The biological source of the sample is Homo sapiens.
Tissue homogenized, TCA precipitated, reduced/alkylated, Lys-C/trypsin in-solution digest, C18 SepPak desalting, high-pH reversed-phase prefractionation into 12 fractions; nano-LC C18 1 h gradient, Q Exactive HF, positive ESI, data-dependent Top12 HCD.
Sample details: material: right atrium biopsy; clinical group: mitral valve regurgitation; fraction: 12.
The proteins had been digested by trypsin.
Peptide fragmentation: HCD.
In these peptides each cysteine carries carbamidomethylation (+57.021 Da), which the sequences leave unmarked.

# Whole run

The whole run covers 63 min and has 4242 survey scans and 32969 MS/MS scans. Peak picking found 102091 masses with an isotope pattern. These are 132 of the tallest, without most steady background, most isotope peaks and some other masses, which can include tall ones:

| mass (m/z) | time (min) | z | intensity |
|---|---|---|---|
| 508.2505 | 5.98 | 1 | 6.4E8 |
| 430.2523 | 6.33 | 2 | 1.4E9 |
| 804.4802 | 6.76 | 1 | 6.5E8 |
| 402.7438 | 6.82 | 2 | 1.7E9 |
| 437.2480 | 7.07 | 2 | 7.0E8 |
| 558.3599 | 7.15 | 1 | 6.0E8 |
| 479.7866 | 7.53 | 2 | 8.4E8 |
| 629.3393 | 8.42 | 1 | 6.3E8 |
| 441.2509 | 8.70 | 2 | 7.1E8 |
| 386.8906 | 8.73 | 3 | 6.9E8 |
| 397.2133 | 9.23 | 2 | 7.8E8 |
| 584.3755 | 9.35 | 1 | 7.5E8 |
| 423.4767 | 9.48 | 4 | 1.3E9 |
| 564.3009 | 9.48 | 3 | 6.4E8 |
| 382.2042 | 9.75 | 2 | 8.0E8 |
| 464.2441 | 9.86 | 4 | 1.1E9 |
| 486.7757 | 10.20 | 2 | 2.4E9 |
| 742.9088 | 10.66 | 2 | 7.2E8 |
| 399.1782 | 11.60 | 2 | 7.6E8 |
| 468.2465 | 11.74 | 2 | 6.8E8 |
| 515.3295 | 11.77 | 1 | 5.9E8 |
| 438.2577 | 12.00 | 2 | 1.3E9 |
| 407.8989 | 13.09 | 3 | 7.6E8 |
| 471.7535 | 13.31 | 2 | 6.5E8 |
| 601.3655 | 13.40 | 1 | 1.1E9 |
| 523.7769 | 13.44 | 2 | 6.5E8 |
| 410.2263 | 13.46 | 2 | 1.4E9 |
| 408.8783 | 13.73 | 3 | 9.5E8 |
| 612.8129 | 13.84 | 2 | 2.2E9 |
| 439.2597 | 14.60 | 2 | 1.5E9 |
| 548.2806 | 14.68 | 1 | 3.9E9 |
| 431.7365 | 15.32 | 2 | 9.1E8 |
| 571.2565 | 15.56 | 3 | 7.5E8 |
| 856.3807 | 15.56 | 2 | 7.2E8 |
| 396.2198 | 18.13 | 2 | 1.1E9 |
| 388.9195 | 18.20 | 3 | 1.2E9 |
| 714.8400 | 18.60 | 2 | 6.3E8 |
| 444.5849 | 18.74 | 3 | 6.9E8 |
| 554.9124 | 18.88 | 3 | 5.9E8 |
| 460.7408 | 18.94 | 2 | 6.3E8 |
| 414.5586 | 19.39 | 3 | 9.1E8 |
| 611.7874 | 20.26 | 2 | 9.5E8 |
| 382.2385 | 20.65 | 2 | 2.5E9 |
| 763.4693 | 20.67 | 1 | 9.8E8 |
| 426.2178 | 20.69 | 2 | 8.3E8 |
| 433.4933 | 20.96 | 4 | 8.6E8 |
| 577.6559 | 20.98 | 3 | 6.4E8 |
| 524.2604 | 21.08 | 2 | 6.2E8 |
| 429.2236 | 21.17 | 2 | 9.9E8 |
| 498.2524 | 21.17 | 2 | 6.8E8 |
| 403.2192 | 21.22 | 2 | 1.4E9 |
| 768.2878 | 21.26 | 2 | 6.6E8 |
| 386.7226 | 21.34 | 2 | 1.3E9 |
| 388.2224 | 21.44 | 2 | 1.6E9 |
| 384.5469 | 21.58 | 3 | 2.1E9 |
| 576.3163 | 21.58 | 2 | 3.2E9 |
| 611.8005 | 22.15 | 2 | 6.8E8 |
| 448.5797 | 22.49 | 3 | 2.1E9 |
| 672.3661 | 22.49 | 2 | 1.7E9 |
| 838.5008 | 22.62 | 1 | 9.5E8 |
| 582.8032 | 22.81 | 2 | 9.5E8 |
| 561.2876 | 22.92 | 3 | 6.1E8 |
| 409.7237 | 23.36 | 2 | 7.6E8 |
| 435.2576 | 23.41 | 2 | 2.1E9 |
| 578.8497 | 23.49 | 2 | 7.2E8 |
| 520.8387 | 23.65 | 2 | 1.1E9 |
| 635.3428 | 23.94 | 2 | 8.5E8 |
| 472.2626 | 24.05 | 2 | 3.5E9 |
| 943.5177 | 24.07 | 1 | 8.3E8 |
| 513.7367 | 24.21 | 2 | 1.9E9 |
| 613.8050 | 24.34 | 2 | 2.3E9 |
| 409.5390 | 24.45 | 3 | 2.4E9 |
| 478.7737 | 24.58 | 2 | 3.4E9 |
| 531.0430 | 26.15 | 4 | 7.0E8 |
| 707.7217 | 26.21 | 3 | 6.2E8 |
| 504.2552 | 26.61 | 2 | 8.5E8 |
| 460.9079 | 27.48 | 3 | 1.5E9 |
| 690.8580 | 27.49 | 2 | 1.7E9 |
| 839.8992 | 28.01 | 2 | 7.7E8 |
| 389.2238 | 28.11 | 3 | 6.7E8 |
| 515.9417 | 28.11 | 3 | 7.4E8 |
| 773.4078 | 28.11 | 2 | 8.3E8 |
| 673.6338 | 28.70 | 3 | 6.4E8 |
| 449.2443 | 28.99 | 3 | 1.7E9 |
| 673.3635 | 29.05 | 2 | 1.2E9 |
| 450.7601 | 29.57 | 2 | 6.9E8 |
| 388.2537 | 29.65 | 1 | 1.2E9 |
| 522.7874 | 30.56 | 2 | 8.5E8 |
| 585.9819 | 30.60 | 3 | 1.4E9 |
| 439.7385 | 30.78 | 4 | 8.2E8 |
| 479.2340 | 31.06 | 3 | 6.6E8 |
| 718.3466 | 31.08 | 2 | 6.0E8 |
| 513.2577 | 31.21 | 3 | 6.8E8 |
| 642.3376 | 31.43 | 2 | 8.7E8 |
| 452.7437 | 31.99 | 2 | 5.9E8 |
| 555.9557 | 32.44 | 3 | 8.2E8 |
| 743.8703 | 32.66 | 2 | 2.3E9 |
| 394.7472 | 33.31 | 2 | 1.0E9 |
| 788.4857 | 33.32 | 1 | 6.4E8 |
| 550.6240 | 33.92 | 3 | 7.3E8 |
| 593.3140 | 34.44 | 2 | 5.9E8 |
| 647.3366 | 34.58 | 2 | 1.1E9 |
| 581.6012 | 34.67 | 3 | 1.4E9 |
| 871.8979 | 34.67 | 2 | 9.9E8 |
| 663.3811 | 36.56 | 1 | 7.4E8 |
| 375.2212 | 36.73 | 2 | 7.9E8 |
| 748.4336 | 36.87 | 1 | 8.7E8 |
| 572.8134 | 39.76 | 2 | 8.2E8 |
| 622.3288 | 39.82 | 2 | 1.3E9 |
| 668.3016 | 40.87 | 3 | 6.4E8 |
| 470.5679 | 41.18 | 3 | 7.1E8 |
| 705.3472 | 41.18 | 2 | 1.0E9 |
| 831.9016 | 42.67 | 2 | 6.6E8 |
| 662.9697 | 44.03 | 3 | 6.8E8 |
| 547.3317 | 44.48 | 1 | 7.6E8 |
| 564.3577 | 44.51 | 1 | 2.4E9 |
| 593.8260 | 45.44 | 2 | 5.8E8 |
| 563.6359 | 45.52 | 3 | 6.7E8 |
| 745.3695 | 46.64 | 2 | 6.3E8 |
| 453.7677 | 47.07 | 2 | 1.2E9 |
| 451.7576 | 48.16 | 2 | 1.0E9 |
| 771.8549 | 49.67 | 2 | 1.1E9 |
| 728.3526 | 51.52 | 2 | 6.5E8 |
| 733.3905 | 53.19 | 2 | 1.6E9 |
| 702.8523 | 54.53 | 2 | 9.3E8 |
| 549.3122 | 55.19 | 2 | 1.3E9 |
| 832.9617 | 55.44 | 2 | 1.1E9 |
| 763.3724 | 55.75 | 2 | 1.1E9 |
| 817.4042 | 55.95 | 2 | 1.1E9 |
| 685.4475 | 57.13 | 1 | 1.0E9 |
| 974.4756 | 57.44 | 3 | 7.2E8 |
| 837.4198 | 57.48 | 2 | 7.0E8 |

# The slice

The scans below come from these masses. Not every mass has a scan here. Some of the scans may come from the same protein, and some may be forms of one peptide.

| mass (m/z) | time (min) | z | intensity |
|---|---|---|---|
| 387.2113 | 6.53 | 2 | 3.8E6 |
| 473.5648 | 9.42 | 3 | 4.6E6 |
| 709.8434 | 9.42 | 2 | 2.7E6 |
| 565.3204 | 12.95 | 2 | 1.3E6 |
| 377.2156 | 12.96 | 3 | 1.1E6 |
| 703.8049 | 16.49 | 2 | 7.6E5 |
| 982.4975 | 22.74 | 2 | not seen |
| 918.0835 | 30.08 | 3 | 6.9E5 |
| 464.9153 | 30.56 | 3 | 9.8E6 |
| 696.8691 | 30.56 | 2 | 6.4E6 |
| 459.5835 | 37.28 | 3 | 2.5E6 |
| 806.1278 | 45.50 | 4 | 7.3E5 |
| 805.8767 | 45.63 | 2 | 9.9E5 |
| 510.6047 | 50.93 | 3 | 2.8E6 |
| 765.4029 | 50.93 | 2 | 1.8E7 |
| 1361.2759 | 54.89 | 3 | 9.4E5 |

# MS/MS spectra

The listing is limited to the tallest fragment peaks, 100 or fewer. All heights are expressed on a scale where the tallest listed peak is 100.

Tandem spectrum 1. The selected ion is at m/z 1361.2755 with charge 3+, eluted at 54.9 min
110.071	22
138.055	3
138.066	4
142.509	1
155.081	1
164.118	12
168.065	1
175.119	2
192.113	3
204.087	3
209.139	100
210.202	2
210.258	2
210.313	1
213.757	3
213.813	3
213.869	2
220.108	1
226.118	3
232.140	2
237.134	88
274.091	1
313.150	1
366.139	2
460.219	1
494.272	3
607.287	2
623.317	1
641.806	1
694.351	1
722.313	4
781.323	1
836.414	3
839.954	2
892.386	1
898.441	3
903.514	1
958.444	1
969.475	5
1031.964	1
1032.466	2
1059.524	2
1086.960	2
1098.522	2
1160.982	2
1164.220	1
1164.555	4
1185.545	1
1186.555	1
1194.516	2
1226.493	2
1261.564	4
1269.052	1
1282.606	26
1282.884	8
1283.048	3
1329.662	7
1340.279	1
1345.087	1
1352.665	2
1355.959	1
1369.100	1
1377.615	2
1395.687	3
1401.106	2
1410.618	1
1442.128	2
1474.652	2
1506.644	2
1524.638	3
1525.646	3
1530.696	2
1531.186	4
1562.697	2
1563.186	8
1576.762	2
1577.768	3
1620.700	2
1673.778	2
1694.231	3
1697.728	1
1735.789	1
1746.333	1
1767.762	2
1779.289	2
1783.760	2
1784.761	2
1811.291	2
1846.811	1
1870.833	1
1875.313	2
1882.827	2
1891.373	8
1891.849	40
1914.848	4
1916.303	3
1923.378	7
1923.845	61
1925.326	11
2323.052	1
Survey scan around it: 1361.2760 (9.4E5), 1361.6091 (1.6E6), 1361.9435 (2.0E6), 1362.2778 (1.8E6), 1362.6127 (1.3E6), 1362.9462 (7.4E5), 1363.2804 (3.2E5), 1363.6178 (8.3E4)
What each peak is:
110.071: imm(H)
155.081: int PG
175.119: y1+
209.139: a2+
226.118: int PGA
232.140: y2+
237.134: b2+
313.150: int PGAS
460.219: int PGASF
494.272: y4+
607.287: int PGASFF
623.317: y5+
641.806: y12++
694.351: y6+
781.323: int PYEMM(ox)L
898.441: y8+
958.444: b9+
969.475: y9+
1031.964: y18++
1032.466: y18++ 13C
1098.522: y10+
1185.545: y11+
1186.555: y11+ 13C
1282.606: y12+
1395.687: y13+
1530.696: y27-CH4SO++
1531.186: y27-CH4SO++ 13C
1562.697: y27++
1563.186: y27++ 13C
1673.778: y15+
1914.848: b17-H2O+
Putative peptide: HVPGASFFDIEECRDTASPYEMM(ox)LPSEAGFAEYVGR
Chance of being right: 50%
Other candidates: HVPGASFFDIEECRDTASPYEM(ox)MLPSEAGFAEYVGR, probability 35%
Too few site-determining ions to place the modification firmly.
From: Thiosulfate sulfurtransferase (TST, Q16762)

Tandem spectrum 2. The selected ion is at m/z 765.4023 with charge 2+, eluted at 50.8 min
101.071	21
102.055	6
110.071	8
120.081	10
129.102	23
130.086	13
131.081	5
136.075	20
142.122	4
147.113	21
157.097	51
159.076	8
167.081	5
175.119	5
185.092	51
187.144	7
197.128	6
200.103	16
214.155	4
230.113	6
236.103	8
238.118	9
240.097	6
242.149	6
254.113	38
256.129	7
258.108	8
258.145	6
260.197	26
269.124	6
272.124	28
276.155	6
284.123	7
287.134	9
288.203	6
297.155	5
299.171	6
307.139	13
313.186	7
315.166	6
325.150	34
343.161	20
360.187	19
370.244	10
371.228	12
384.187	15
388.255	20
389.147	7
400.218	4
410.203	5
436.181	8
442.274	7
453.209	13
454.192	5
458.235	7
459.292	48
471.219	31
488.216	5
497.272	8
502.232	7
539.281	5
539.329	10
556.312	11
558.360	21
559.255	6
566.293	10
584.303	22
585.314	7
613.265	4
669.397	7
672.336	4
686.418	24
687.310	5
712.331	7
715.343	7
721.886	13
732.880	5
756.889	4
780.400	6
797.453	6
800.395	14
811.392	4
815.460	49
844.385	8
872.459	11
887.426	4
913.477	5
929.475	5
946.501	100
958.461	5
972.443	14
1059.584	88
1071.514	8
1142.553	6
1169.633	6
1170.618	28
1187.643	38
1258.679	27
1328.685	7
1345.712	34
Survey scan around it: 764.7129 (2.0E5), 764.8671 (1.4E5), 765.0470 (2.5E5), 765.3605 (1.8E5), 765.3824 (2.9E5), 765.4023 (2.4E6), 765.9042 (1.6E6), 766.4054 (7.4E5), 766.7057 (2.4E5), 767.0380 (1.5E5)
What each peak is:
101.071: imm(Q)
102.055: imm(E)
129.102: y1-H2O+
130.086: y1-NH3+
131.081: int SA-CO
147.113: y1+
157.097: a2+
159.076: int SA
167.081: b2-H2O+
185.092: b2+
200.103: int AQ
214.155: int QL-CO
230.113: int EQ-CO
238.118: int PSA-H2O
240.097: int EQ-H2O
242.149: int QL
254.113: b3-H2O+
256.129: int PSA
258.108: int EQ
260.197: y2+
269.124: int SAQ-H2O
272.124: b3+
287.134: int SAQ
299.171: int QVA
313.186: int AQL
315.166: a4+
325.150: b4-H2O+
343.161: b4+
370.244: y3-H2O+
371.228: y3-NH3+
384.187: int PSAQ
388.255: y3+
389.147: int MEQ
400.218: int SAQL
453.209: b5-H2O+
454.192: b5-NH3+
459.292: y4+
471.219: b5+
488.216: int MEQV
497.272: int PSAQL
502.232: int QLME
556.312: a6+
558.360: y5+
566.293: b6-H2O+
584.303: b6+
669.397: y6-NH3+
686.418: y6+
715.343: b7+
721.886: y13++
756.889: precursor-NH3++
797.453: y7-H2O+
815.460: y7+
844.385: b8+
929.475: y8-NH3+
946.501: y8+
972.443: b9+
1059.584: y9+
1071.514: b10+
1142.553: b11+
1169.633: y10-H2O+
1170.618: y10-NH3+
1187.643: y10+
1258.679: y11+
1328.685: y12-NH3+
1345.712: y12+
Putative peptide: SPSAQLMEQVAQLK
Chance of being right: 99%
Other candidates: none close
From: Dynactin subunit 1 (DCTN1, Q14203)

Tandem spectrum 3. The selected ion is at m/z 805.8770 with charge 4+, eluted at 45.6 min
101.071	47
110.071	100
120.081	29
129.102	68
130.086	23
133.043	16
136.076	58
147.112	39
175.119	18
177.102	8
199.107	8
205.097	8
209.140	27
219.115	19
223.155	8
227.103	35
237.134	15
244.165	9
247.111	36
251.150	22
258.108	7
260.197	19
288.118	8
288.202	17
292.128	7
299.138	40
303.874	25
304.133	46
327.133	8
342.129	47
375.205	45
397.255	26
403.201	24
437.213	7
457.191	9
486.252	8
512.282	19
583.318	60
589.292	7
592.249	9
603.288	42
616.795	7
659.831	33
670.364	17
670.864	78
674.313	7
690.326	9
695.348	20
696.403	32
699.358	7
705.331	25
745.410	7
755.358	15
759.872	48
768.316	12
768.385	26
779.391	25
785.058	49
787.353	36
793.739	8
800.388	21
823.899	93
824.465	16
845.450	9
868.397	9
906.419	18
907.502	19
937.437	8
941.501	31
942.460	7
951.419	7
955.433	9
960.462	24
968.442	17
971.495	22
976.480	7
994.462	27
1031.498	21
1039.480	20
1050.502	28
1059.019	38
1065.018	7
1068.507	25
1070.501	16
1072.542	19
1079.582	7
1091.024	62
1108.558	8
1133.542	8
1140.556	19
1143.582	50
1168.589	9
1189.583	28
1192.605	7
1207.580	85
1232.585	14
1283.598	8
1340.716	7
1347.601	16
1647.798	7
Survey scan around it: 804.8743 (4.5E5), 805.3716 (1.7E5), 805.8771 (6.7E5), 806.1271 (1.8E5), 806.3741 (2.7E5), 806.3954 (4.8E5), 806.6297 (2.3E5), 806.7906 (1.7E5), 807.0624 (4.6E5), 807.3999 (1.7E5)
What each peak is:
101.071: imm(Q)
110.071: imm(H)
129.102: y1-H2O+
130.086: y1-NH3+
133.043: imm(C(cam))
136.076: imm(Y)
147.112: y1+
199.107: int PE-CO
223.155: int HL-CO
227.103: int PE
251.150: int HL
258.108: int EQ
260.197: y2+
288.118: b4-NH3++
292.128: int YQ
299.138: a2+
327.133: b2+
342.129: int PED
397.255: y3+
437.213: int LADH
486.252: y8++
512.282: y4+
583.318: y5+
592.249: b4+
603.288: b9++
616.795: y10++
659.831: b10++
695.348: b11++
696.403: y6+
705.331: b5+
759.872: b12++
787.353: y13++
823.899: b13++
824.465: y7+
868.397: b6+
907.502: y8-CH4SO+
951.419: y16++
955.433: b7+
971.495: y8+
994.462: b16++
1050.502: b8-H2O+
1068.507: b8+
1072.542: y9+
1283.598: y11-CH4SO+
1347.601: y11+
Putative peptide: YYQHLYSIHLAEQPEDCTM(ox)QLADHIK selected as M+1
Chance of being right: 99%
Other candidates: none close
From: Dynactin subunit 1 (DCTN1, Q14203)

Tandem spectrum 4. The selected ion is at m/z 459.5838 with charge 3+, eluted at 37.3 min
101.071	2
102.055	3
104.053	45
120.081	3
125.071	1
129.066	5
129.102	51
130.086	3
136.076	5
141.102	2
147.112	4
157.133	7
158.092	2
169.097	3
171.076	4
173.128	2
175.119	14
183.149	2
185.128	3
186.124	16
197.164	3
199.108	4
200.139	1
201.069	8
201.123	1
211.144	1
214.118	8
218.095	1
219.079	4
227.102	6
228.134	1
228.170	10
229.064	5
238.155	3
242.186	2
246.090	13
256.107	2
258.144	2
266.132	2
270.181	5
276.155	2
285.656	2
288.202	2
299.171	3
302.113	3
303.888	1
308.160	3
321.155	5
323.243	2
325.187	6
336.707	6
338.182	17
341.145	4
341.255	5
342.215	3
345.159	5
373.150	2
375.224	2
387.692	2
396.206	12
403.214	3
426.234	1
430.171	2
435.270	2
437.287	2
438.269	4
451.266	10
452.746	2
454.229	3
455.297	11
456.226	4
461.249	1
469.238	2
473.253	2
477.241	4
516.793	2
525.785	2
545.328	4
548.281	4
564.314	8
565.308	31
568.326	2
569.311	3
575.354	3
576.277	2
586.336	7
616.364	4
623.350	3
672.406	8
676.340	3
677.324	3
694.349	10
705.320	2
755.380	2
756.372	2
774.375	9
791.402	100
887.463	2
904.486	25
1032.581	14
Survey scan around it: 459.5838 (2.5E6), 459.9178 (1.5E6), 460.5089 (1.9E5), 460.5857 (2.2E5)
What each peak is:
102.055: imm(E)
104.053: imm(M)
136.076: imm(Y)
158.092: y1-NH3+
175.119: y1+
183.149: int IP-CO
186.124: int NV-CO
199.108: int PE-CO
200.139: int NI-CO
211.144: int IP
214.118: int NV
218.095: a2+
227.102: int PE
228.134: int NI
228.170: int VK
229.064: b2-NH3+
242.186: int KI
246.090: b2+
321.155: y2-NH3+
338.182: y2+
341.145: int PEN
341.255: int VKI
342.215: int NVK
345.159: b3+
387.692: y6-NH3++
396.206: y6++
451.266: y3+
452.746: y7++
454.229: int IPEN
455.297: int NVKI
456.226: b4-NH3+
473.253: b4+
516.793: y8++
548.281: y4-NH3+
565.308: y4+
568.326: b5-H2O+
569.311: b5-NH3+
586.336: b5+
623.350: y10++
676.340: y5-H2O+
677.324: y5-NH3+
694.349: y5+
774.375: y6-NH3+
791.402: y6+
887.463: y7-NH3+
904.486: y7+
1032.581: y8+
Putative peptide: MNVKIPENIYR
Chance of being right: 99%
Other candidates: none close
From: Leucine-rich PPR motif-containing protein, mitochondrial (LRPPRC, P42704)

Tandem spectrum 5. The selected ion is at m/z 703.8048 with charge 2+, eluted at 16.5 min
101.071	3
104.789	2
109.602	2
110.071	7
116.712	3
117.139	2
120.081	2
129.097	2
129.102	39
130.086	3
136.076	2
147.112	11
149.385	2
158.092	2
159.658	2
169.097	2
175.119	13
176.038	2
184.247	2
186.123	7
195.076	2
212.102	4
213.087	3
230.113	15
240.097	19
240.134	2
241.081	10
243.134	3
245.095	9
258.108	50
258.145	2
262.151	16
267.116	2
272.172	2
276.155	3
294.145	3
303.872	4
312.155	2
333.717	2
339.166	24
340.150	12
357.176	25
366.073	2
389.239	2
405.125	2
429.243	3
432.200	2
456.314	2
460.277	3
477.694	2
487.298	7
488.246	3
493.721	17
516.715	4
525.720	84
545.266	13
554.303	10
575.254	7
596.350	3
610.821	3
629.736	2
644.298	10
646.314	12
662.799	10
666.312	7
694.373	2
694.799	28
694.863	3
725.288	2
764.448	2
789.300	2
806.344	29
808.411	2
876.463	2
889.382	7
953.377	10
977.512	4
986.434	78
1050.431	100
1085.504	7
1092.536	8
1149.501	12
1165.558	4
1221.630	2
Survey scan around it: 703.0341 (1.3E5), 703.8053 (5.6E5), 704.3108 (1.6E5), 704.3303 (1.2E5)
What each peak is:
101.071: a1+
158.092: y1-NH3+
175.119: y1+
230.113: a2+
240.097: b2-H2O+
241.081: b2-NH3+
245.095: int PM(ox)
258.108: b2+
262.151: y2+
339.166: b3-H2O+
340.150: b3-NH3+
357.176: b3+
405.125: int PM(ox)C
488.246: y4+
493.721: y9-CH4SO++
516.715: y9-H2O++
525.720: y9++
545.266: y5+
575.254: y10++
646.314: y6+
694.799: precursor-H2O++
806.344: y7+
889.382: y8-CH4SO+
953.377: y8+
986.434: y9-CH4SO+
1050.431: y9+
1085.504: y10-CH4SO+
1149.501: y10+
Putative peptide: QEVPM(ox)CTGPESR
Chance of being right: 99%
Other candidates: none close
From: Constitutive coactivator of peroxisome proliferator-activated receptor gamma (FAM120B, Q96EK7)

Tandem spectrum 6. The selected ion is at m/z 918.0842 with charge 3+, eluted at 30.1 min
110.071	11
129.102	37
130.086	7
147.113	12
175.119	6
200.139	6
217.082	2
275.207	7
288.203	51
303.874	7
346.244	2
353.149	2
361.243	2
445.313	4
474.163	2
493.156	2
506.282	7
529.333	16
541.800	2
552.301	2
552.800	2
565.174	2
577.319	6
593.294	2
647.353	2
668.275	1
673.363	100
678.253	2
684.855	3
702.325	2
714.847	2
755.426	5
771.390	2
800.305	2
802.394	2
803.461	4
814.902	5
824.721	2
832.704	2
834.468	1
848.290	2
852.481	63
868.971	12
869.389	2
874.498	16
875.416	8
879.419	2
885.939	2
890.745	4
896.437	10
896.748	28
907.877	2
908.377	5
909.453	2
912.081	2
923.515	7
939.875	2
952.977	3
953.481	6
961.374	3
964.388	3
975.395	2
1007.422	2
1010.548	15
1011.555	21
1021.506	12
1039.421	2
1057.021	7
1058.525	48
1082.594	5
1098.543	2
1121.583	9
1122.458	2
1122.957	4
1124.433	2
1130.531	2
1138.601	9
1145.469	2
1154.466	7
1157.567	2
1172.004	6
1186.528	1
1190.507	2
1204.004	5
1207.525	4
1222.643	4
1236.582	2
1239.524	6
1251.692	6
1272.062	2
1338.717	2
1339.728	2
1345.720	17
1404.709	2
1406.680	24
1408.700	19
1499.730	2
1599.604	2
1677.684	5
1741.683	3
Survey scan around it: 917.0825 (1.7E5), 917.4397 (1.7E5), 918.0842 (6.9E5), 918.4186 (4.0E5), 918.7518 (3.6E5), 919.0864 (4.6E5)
What each peak is:
110.071: imm(H)
129.102: y1-H2O+
130.086: y1-NH3+
147.113: y1+
217.082: b2+
275.207: y2+
346.244: y3+
445.313: y4+
493.156: b4+
506.282: y9++
541.800: y10++
577.319: y11++
714.847: y13++
771.390: y14++
800.305: b13++
803.461: y7+
814.902: y15++
848.290: b7+
874.498: y8+
896.437: y16++
896.748: precursor-CH4SO+++
912.081: precursor-H2O+++
939.875: b16++
952.977: y17++
953.481: y17++ 13C
961.374: b8+
975.395: b17++
1011.555: y9+
1021.506: y18++
1039.421: b18++
1057.021: y19++
1082.594: y10+
1124.433: b9+
1145.469: b20-H2O++
1154.466: b20++
1204.004: b21++
1239.524: b22++
1599.604: b13+
1677.684: b15-CH4SO+
1741.683: b15+
Putative peptide: SEM(ox)EM(ox)AHLYSLCDAAHAQTEVAKK
Chance of being right: 99%
Other candidates: none close
From: Mitochondrial import receptor subunit TOM70 (TOMM70, O94826)
Probable second peptide in the scan: TSM(ox)CSIQSAPPEPATLK (2+), giving y3+ 361.243, y5+ 529.333, y7+ 755.426, y8+ 852.481, y9+ 923.515, y10+ 1010.548, y11+ 1138.601, y12+ 1251.692, y13+ 1338.717

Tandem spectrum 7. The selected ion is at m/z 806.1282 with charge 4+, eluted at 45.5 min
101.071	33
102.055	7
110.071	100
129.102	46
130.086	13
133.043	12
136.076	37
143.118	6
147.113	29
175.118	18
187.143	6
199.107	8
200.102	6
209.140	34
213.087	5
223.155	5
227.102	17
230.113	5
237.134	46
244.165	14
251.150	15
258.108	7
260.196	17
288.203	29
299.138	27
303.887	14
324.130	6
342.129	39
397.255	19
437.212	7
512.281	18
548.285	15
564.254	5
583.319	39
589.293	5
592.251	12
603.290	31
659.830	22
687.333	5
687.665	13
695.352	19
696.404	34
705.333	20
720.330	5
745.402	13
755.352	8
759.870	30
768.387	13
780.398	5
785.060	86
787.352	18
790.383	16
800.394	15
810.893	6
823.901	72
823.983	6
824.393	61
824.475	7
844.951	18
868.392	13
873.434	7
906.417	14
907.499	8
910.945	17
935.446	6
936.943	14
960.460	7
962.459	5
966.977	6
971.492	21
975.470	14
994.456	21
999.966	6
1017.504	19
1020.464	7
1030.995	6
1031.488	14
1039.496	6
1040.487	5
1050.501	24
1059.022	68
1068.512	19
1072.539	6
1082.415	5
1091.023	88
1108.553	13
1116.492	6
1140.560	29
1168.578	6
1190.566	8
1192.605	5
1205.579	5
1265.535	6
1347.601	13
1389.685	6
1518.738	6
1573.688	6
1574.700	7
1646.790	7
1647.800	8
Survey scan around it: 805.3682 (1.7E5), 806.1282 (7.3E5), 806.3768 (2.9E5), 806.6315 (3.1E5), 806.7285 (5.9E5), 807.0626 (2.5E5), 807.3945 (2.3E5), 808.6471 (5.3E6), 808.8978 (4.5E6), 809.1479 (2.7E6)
What each peak is:
101.071: imm(Q)
102.055: imm(E)
110.071: imm(H)
129.102: y1-H2O+
130.086: y1-NH3+
133.043: imm(C(cam))
136.076: imm(Y)
147.113: y1+
199.107: int PE-CO
223.155: int HL-CO
227.102: int PE
230.113: int EQ-CO
251.150: int HL
258.108: int EQ
260.196: y2+
299.138: a2+
324.130: int ADH
342.129: int PED
397.255: y3+
437.212: int LADH
512.281: y4+
564.254: a4+
583.319: y5+
592.251: b4+
603.290: b9++
659.830: b10++
695.352: b11++
696.404: y6+
705.333: b5+
755.352: y13-CH4SO++
759.870: b12++
787.352: y13++
823.901: b13++
868.392: b6+
907.499: y8-CH4SO+
936.943: b15++
971.492: y8+
994.456: b16++
1050.501: b8-H2O+
1068.512: b8+
1072.539: y9+
1116.492: b18-NH3++
1168.578: y10-CH4SO+
1205.579: b9+
1347.601: y11+
1389.685: b11+
1518.738: b12+
1573.688: y13+
1574.700: y13+ 13C
1646.790: b13+
1647.800: b13+ 13C
Putative peptide: YYQHLYSIHLAEQPEDCTM(ox)QLADHIK selected as M+2
Chance of being right: 99%
Other candidates: none close
From: Dynactin subunit 1 (DCTN1, Q14203)

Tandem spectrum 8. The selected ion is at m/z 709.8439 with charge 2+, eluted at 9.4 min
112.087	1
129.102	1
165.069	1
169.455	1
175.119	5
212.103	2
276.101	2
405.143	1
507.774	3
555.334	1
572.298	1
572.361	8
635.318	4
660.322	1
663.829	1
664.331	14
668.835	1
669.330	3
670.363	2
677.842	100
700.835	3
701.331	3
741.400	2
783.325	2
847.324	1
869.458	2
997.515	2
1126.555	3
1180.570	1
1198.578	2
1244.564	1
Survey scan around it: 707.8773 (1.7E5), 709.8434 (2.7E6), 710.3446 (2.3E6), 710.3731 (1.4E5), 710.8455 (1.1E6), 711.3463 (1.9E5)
What each peak is:
112.087: imm(R-NH3)
175.119: y1+
212.103: b2-CH4SO+
276.101: b2+
405.143: b3+
507.774: y8++
555.334: y4-NH3+
572.298: y9++
572.361: y4+
670.363: y5-NH3+
677.842: precursor-CH4SO++
700.835: precursor-H2O++
701.331: precursor-NH3++
741.400: y6-NH3+
783.325: b7-CH4SO+
847.324: b7+
869.458: y7-NH3+
997.515: y8-NH3+
1126.555: y9-NH3+
1180.570: b10-CH4SO+
1244.564: b10+
Putative peptide: M(ox)QEQQADLQRR
Chance of being right: 90%
Other candidates: none close
From: Dynactin subunit 1 (DCTN1, Q14203)

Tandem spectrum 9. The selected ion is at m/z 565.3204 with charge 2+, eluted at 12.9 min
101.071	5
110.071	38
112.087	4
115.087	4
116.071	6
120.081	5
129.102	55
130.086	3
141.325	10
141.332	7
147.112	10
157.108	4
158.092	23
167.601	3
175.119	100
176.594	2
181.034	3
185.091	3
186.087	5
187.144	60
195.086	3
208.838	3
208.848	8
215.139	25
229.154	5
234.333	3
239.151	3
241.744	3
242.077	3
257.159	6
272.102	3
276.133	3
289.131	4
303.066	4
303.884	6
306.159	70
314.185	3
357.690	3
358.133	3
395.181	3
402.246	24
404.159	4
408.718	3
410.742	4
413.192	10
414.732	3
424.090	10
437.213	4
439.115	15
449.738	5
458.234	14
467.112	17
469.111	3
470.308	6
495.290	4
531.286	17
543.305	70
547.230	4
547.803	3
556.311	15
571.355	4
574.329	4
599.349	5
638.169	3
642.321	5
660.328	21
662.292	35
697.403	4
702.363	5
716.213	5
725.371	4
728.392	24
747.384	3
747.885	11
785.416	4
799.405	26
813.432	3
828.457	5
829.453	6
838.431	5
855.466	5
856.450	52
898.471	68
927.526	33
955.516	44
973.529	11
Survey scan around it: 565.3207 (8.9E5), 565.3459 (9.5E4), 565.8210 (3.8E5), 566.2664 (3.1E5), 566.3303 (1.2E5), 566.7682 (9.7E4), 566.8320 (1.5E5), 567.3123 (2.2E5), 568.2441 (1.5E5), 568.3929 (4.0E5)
What each peak is:
112.087: imm(R-NH3)
157.108: y1-H2O+
158.092: y1-NH3+
175.119: y1+
187.144: a2+
215.139: b2+
257.159: y2-NH3+
402.246: y4+
408.718: y7++
449.738: y8-NH3++
470.308: b4+
531.286: y5+
556.311: precursor-H2O++
571.355: a5+
599.349: b5+
642.321: y6-H2O+
660.328: y6+
728.392: b6+
785.416: b7+
799.405: y7-NH3+
828.457: a8+
838.431: b8-H2O+
856.450: b8+
898.471: y8-NH3+
927.526: a9+
955.516: b9+
Putative peptide: TIVREEGAVR
Chance of being right: 99%
Other candidates: none close
From: Mitochondrial coenzyme A transporter SLC25A42 (SLC25A42, Q86VD7)

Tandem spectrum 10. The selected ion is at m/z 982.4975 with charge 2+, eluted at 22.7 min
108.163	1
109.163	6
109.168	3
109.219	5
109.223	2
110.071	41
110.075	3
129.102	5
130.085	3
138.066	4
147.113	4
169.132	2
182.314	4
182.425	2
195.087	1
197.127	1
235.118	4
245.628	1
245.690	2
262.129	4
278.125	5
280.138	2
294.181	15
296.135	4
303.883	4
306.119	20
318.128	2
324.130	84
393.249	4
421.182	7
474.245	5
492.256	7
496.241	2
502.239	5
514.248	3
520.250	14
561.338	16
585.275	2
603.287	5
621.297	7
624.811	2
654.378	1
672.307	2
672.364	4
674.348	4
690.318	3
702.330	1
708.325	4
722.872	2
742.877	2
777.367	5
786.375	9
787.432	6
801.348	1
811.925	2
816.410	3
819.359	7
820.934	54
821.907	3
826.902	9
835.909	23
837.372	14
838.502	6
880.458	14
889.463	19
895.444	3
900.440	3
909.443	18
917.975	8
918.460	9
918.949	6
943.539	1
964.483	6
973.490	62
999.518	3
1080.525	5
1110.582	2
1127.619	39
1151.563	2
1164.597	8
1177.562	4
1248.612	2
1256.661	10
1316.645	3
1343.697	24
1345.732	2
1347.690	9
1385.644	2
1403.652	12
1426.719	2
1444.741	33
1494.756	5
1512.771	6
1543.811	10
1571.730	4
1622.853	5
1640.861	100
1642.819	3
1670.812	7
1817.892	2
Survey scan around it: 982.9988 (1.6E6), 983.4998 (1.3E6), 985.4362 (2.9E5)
What each peak is:
110.071: imm(H)
129.102: y1-H2O+
130.085: y1-NH3+
147.113: y1+
169.132: int PV-CO
195.087: int GH
197.127: int PV
235.118: int HP
294.181: y2+
296.135: a3+
306.119: b3-H2O+
318.128: int TSE
324.130: b3+
393.249: y3+
421.182: b4+
492.256: a5+
502.239: b5-H2O+
514.248: int PVTSE
520.250: b5+
561.338: y5+
603.287: b6-H2O+
621.297: b6+
690.318: b7-H2O+
702.330: b13++
708.325: b7+
722.872: y13++
777.367: b15-H2O++
786.375: b15++
787.432: y7+
811.925: y15-H2O++
819.359: b8-H2O+
820.934: y15++
826.902: b16-H2O++
835.909: b16++
837.372: b8+
880.458: y16-H2O++
889.463: y16++
900.440: b17-H2O++
909.443: b17++
917.975: y17++
943.539: y8+
973.490: precursor-H2O++
1110.582: y10-NH3+
1127.619: y10+
1177.562: b11+
1256.661: y11+
1343.697: y12+
1385.644: b13-H2O+
1403.652: b13+
1426.719: y13-H2O+
1444.741: y13+
1543.811: y14+
1571.730: b15+
1622.853: y15-H2O+
1640.861: y15+
1642.819: a16+
1670.812: b16+
1817.892: b17+
Putative peptide: EGHPVTSEPSRPEPAVFK
Chance of being right: 99%
Other candidates: none close
From: Thiosulfate sulfurtransferase (TST, Q16762)

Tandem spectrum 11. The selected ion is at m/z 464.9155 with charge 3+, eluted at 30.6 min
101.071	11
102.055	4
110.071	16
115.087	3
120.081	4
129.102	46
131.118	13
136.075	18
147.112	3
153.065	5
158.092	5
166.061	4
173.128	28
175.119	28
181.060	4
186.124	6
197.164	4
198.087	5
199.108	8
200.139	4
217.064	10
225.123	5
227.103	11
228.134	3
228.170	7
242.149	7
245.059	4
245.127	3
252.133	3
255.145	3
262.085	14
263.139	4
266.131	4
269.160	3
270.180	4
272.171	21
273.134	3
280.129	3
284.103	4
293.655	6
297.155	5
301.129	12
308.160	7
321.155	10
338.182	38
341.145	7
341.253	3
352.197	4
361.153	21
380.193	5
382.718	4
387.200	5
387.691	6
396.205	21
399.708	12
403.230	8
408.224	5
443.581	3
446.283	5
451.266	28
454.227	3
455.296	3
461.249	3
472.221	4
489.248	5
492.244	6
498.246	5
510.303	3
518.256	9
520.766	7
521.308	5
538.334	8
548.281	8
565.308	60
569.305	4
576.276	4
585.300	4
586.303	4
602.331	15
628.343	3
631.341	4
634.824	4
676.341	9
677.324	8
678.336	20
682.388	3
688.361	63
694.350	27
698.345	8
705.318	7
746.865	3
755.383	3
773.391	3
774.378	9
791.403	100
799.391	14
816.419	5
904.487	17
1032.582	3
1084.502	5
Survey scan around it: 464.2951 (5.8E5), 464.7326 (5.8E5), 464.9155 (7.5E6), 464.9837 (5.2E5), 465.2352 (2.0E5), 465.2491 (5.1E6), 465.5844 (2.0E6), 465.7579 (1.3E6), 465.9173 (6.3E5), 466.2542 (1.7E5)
Against scan 4, this peptide measures about 16.00 Da heavier. Recurring here: scan 4's y2+, y3+, y4+, y5+, y6+, y6++, y7+ and y8+. Shifted by that mass: that scan's b2+ to 262.085, b3+ to 361.153, b4+ to 489.248, b5+ to 602.331.
What each peak is:
102.055: imm(E)
136.075: imm(Y)
158.092: y1-NH3+
175.119: y1+
198.087: b2-CH4SO+
199.108: int PE-CO
200.139: int NI-CO
227.103: int PE
228.134: int NI
228.170: int VK
245.059: b2-NH3+
245.127: b4++
262.085: b2+
297.155: b3-CH4SO+
321.155: y2-NH3+
338.182: y2+
341.145: int PEN
341.253: int VKI
361.153: b3+
387.200: y6-H2O++
387.691: y6-NH3++
396.205: y6++
443.581: precursor-CH4SO+++
451.266: y3+
454.227: int IPEN
455.296: int NVKI
472.221: b4-NH3+
489.248: b4+
538.334: b5-CH4SO+
548.281: y4-NH3+
565.308: y4+
585.300: b5-NH3+
602.331: b5+
676.341: y5-H2O+
677.324: y5-NH3+
694.350: y5+
773.391: y6-H2O+
774.378: y6-NH3+
791.403: y6+
904.487: y7+
1032.582: y8+
Putative peptide: M(ox)NVKIPENIYR
Chance of being right: 99%
Other candidates: none close
From: Leucine-rich PPR motif-containing protein, mitochondrial (LRPPRC, P42704)

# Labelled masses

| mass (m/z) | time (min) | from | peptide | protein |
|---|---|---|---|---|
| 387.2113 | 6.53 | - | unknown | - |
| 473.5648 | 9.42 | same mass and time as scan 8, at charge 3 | M(ox)QEQQADLQRR | DCTN1 |
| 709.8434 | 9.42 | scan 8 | M(ox)QEQQADLQRR | DCTN1 |
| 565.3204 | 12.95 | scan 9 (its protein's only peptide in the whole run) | TIVREEGAVR | SLC25A42 (rests on one peptide) |
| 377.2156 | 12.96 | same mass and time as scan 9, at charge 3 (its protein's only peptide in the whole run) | TIVREEGAVR | SLC25A42 (rests on one peptide) |
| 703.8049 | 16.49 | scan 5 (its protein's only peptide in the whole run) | QEVPM(ox)CTGPESR | FAM120B (rests on one peptide) |
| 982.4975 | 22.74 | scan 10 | EGHPVTSEPSRPEPAVFK | TST |
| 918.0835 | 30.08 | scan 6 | SEM(ox)EM(ox)AHLYSLCDAAHAQTEVAKK | TOMM70 |
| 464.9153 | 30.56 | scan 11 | M(ox)NVKIPENIYR | LRPPRC |
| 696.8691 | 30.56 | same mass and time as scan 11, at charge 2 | M(ox)NVKIPENIYR | LRPPRC |
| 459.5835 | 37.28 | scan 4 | MNVKIPENIYR | LRPPRC |
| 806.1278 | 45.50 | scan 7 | YYQHLYSIHLAEQPEDCTM(ox)QLADHIK selected as M+2 | DCTN1 |
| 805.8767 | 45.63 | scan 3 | YYQHLYSIHLAEQPEDCTM(ox)QLADHIK selected as M+1 | DCTN1 |
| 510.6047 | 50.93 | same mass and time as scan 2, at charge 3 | SPSAQLMEQVAQLK | DCTN1 |
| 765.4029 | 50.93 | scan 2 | SPSAQLMEQVAQLK | DCTN1 |
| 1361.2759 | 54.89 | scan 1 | HVPGASFFDIEECRDTASPYEMM(ox)LPSEAGFAEYVGR (site uncertain) | TST |

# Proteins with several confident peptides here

- Scans 1 and 10: 2 peptides of Thiosulfate sulfurtransferase (TST, Q16762). These scans cover residues 52-87 and 137-154 of its 297 residues.
- Scans 2, 3, 7 and 8: 3 peptides of Dynactin subunit 1 (DCTN1, Q14203). These scans cover residues 265-275, 726-751 and 1180-1193 of its 1278 residues.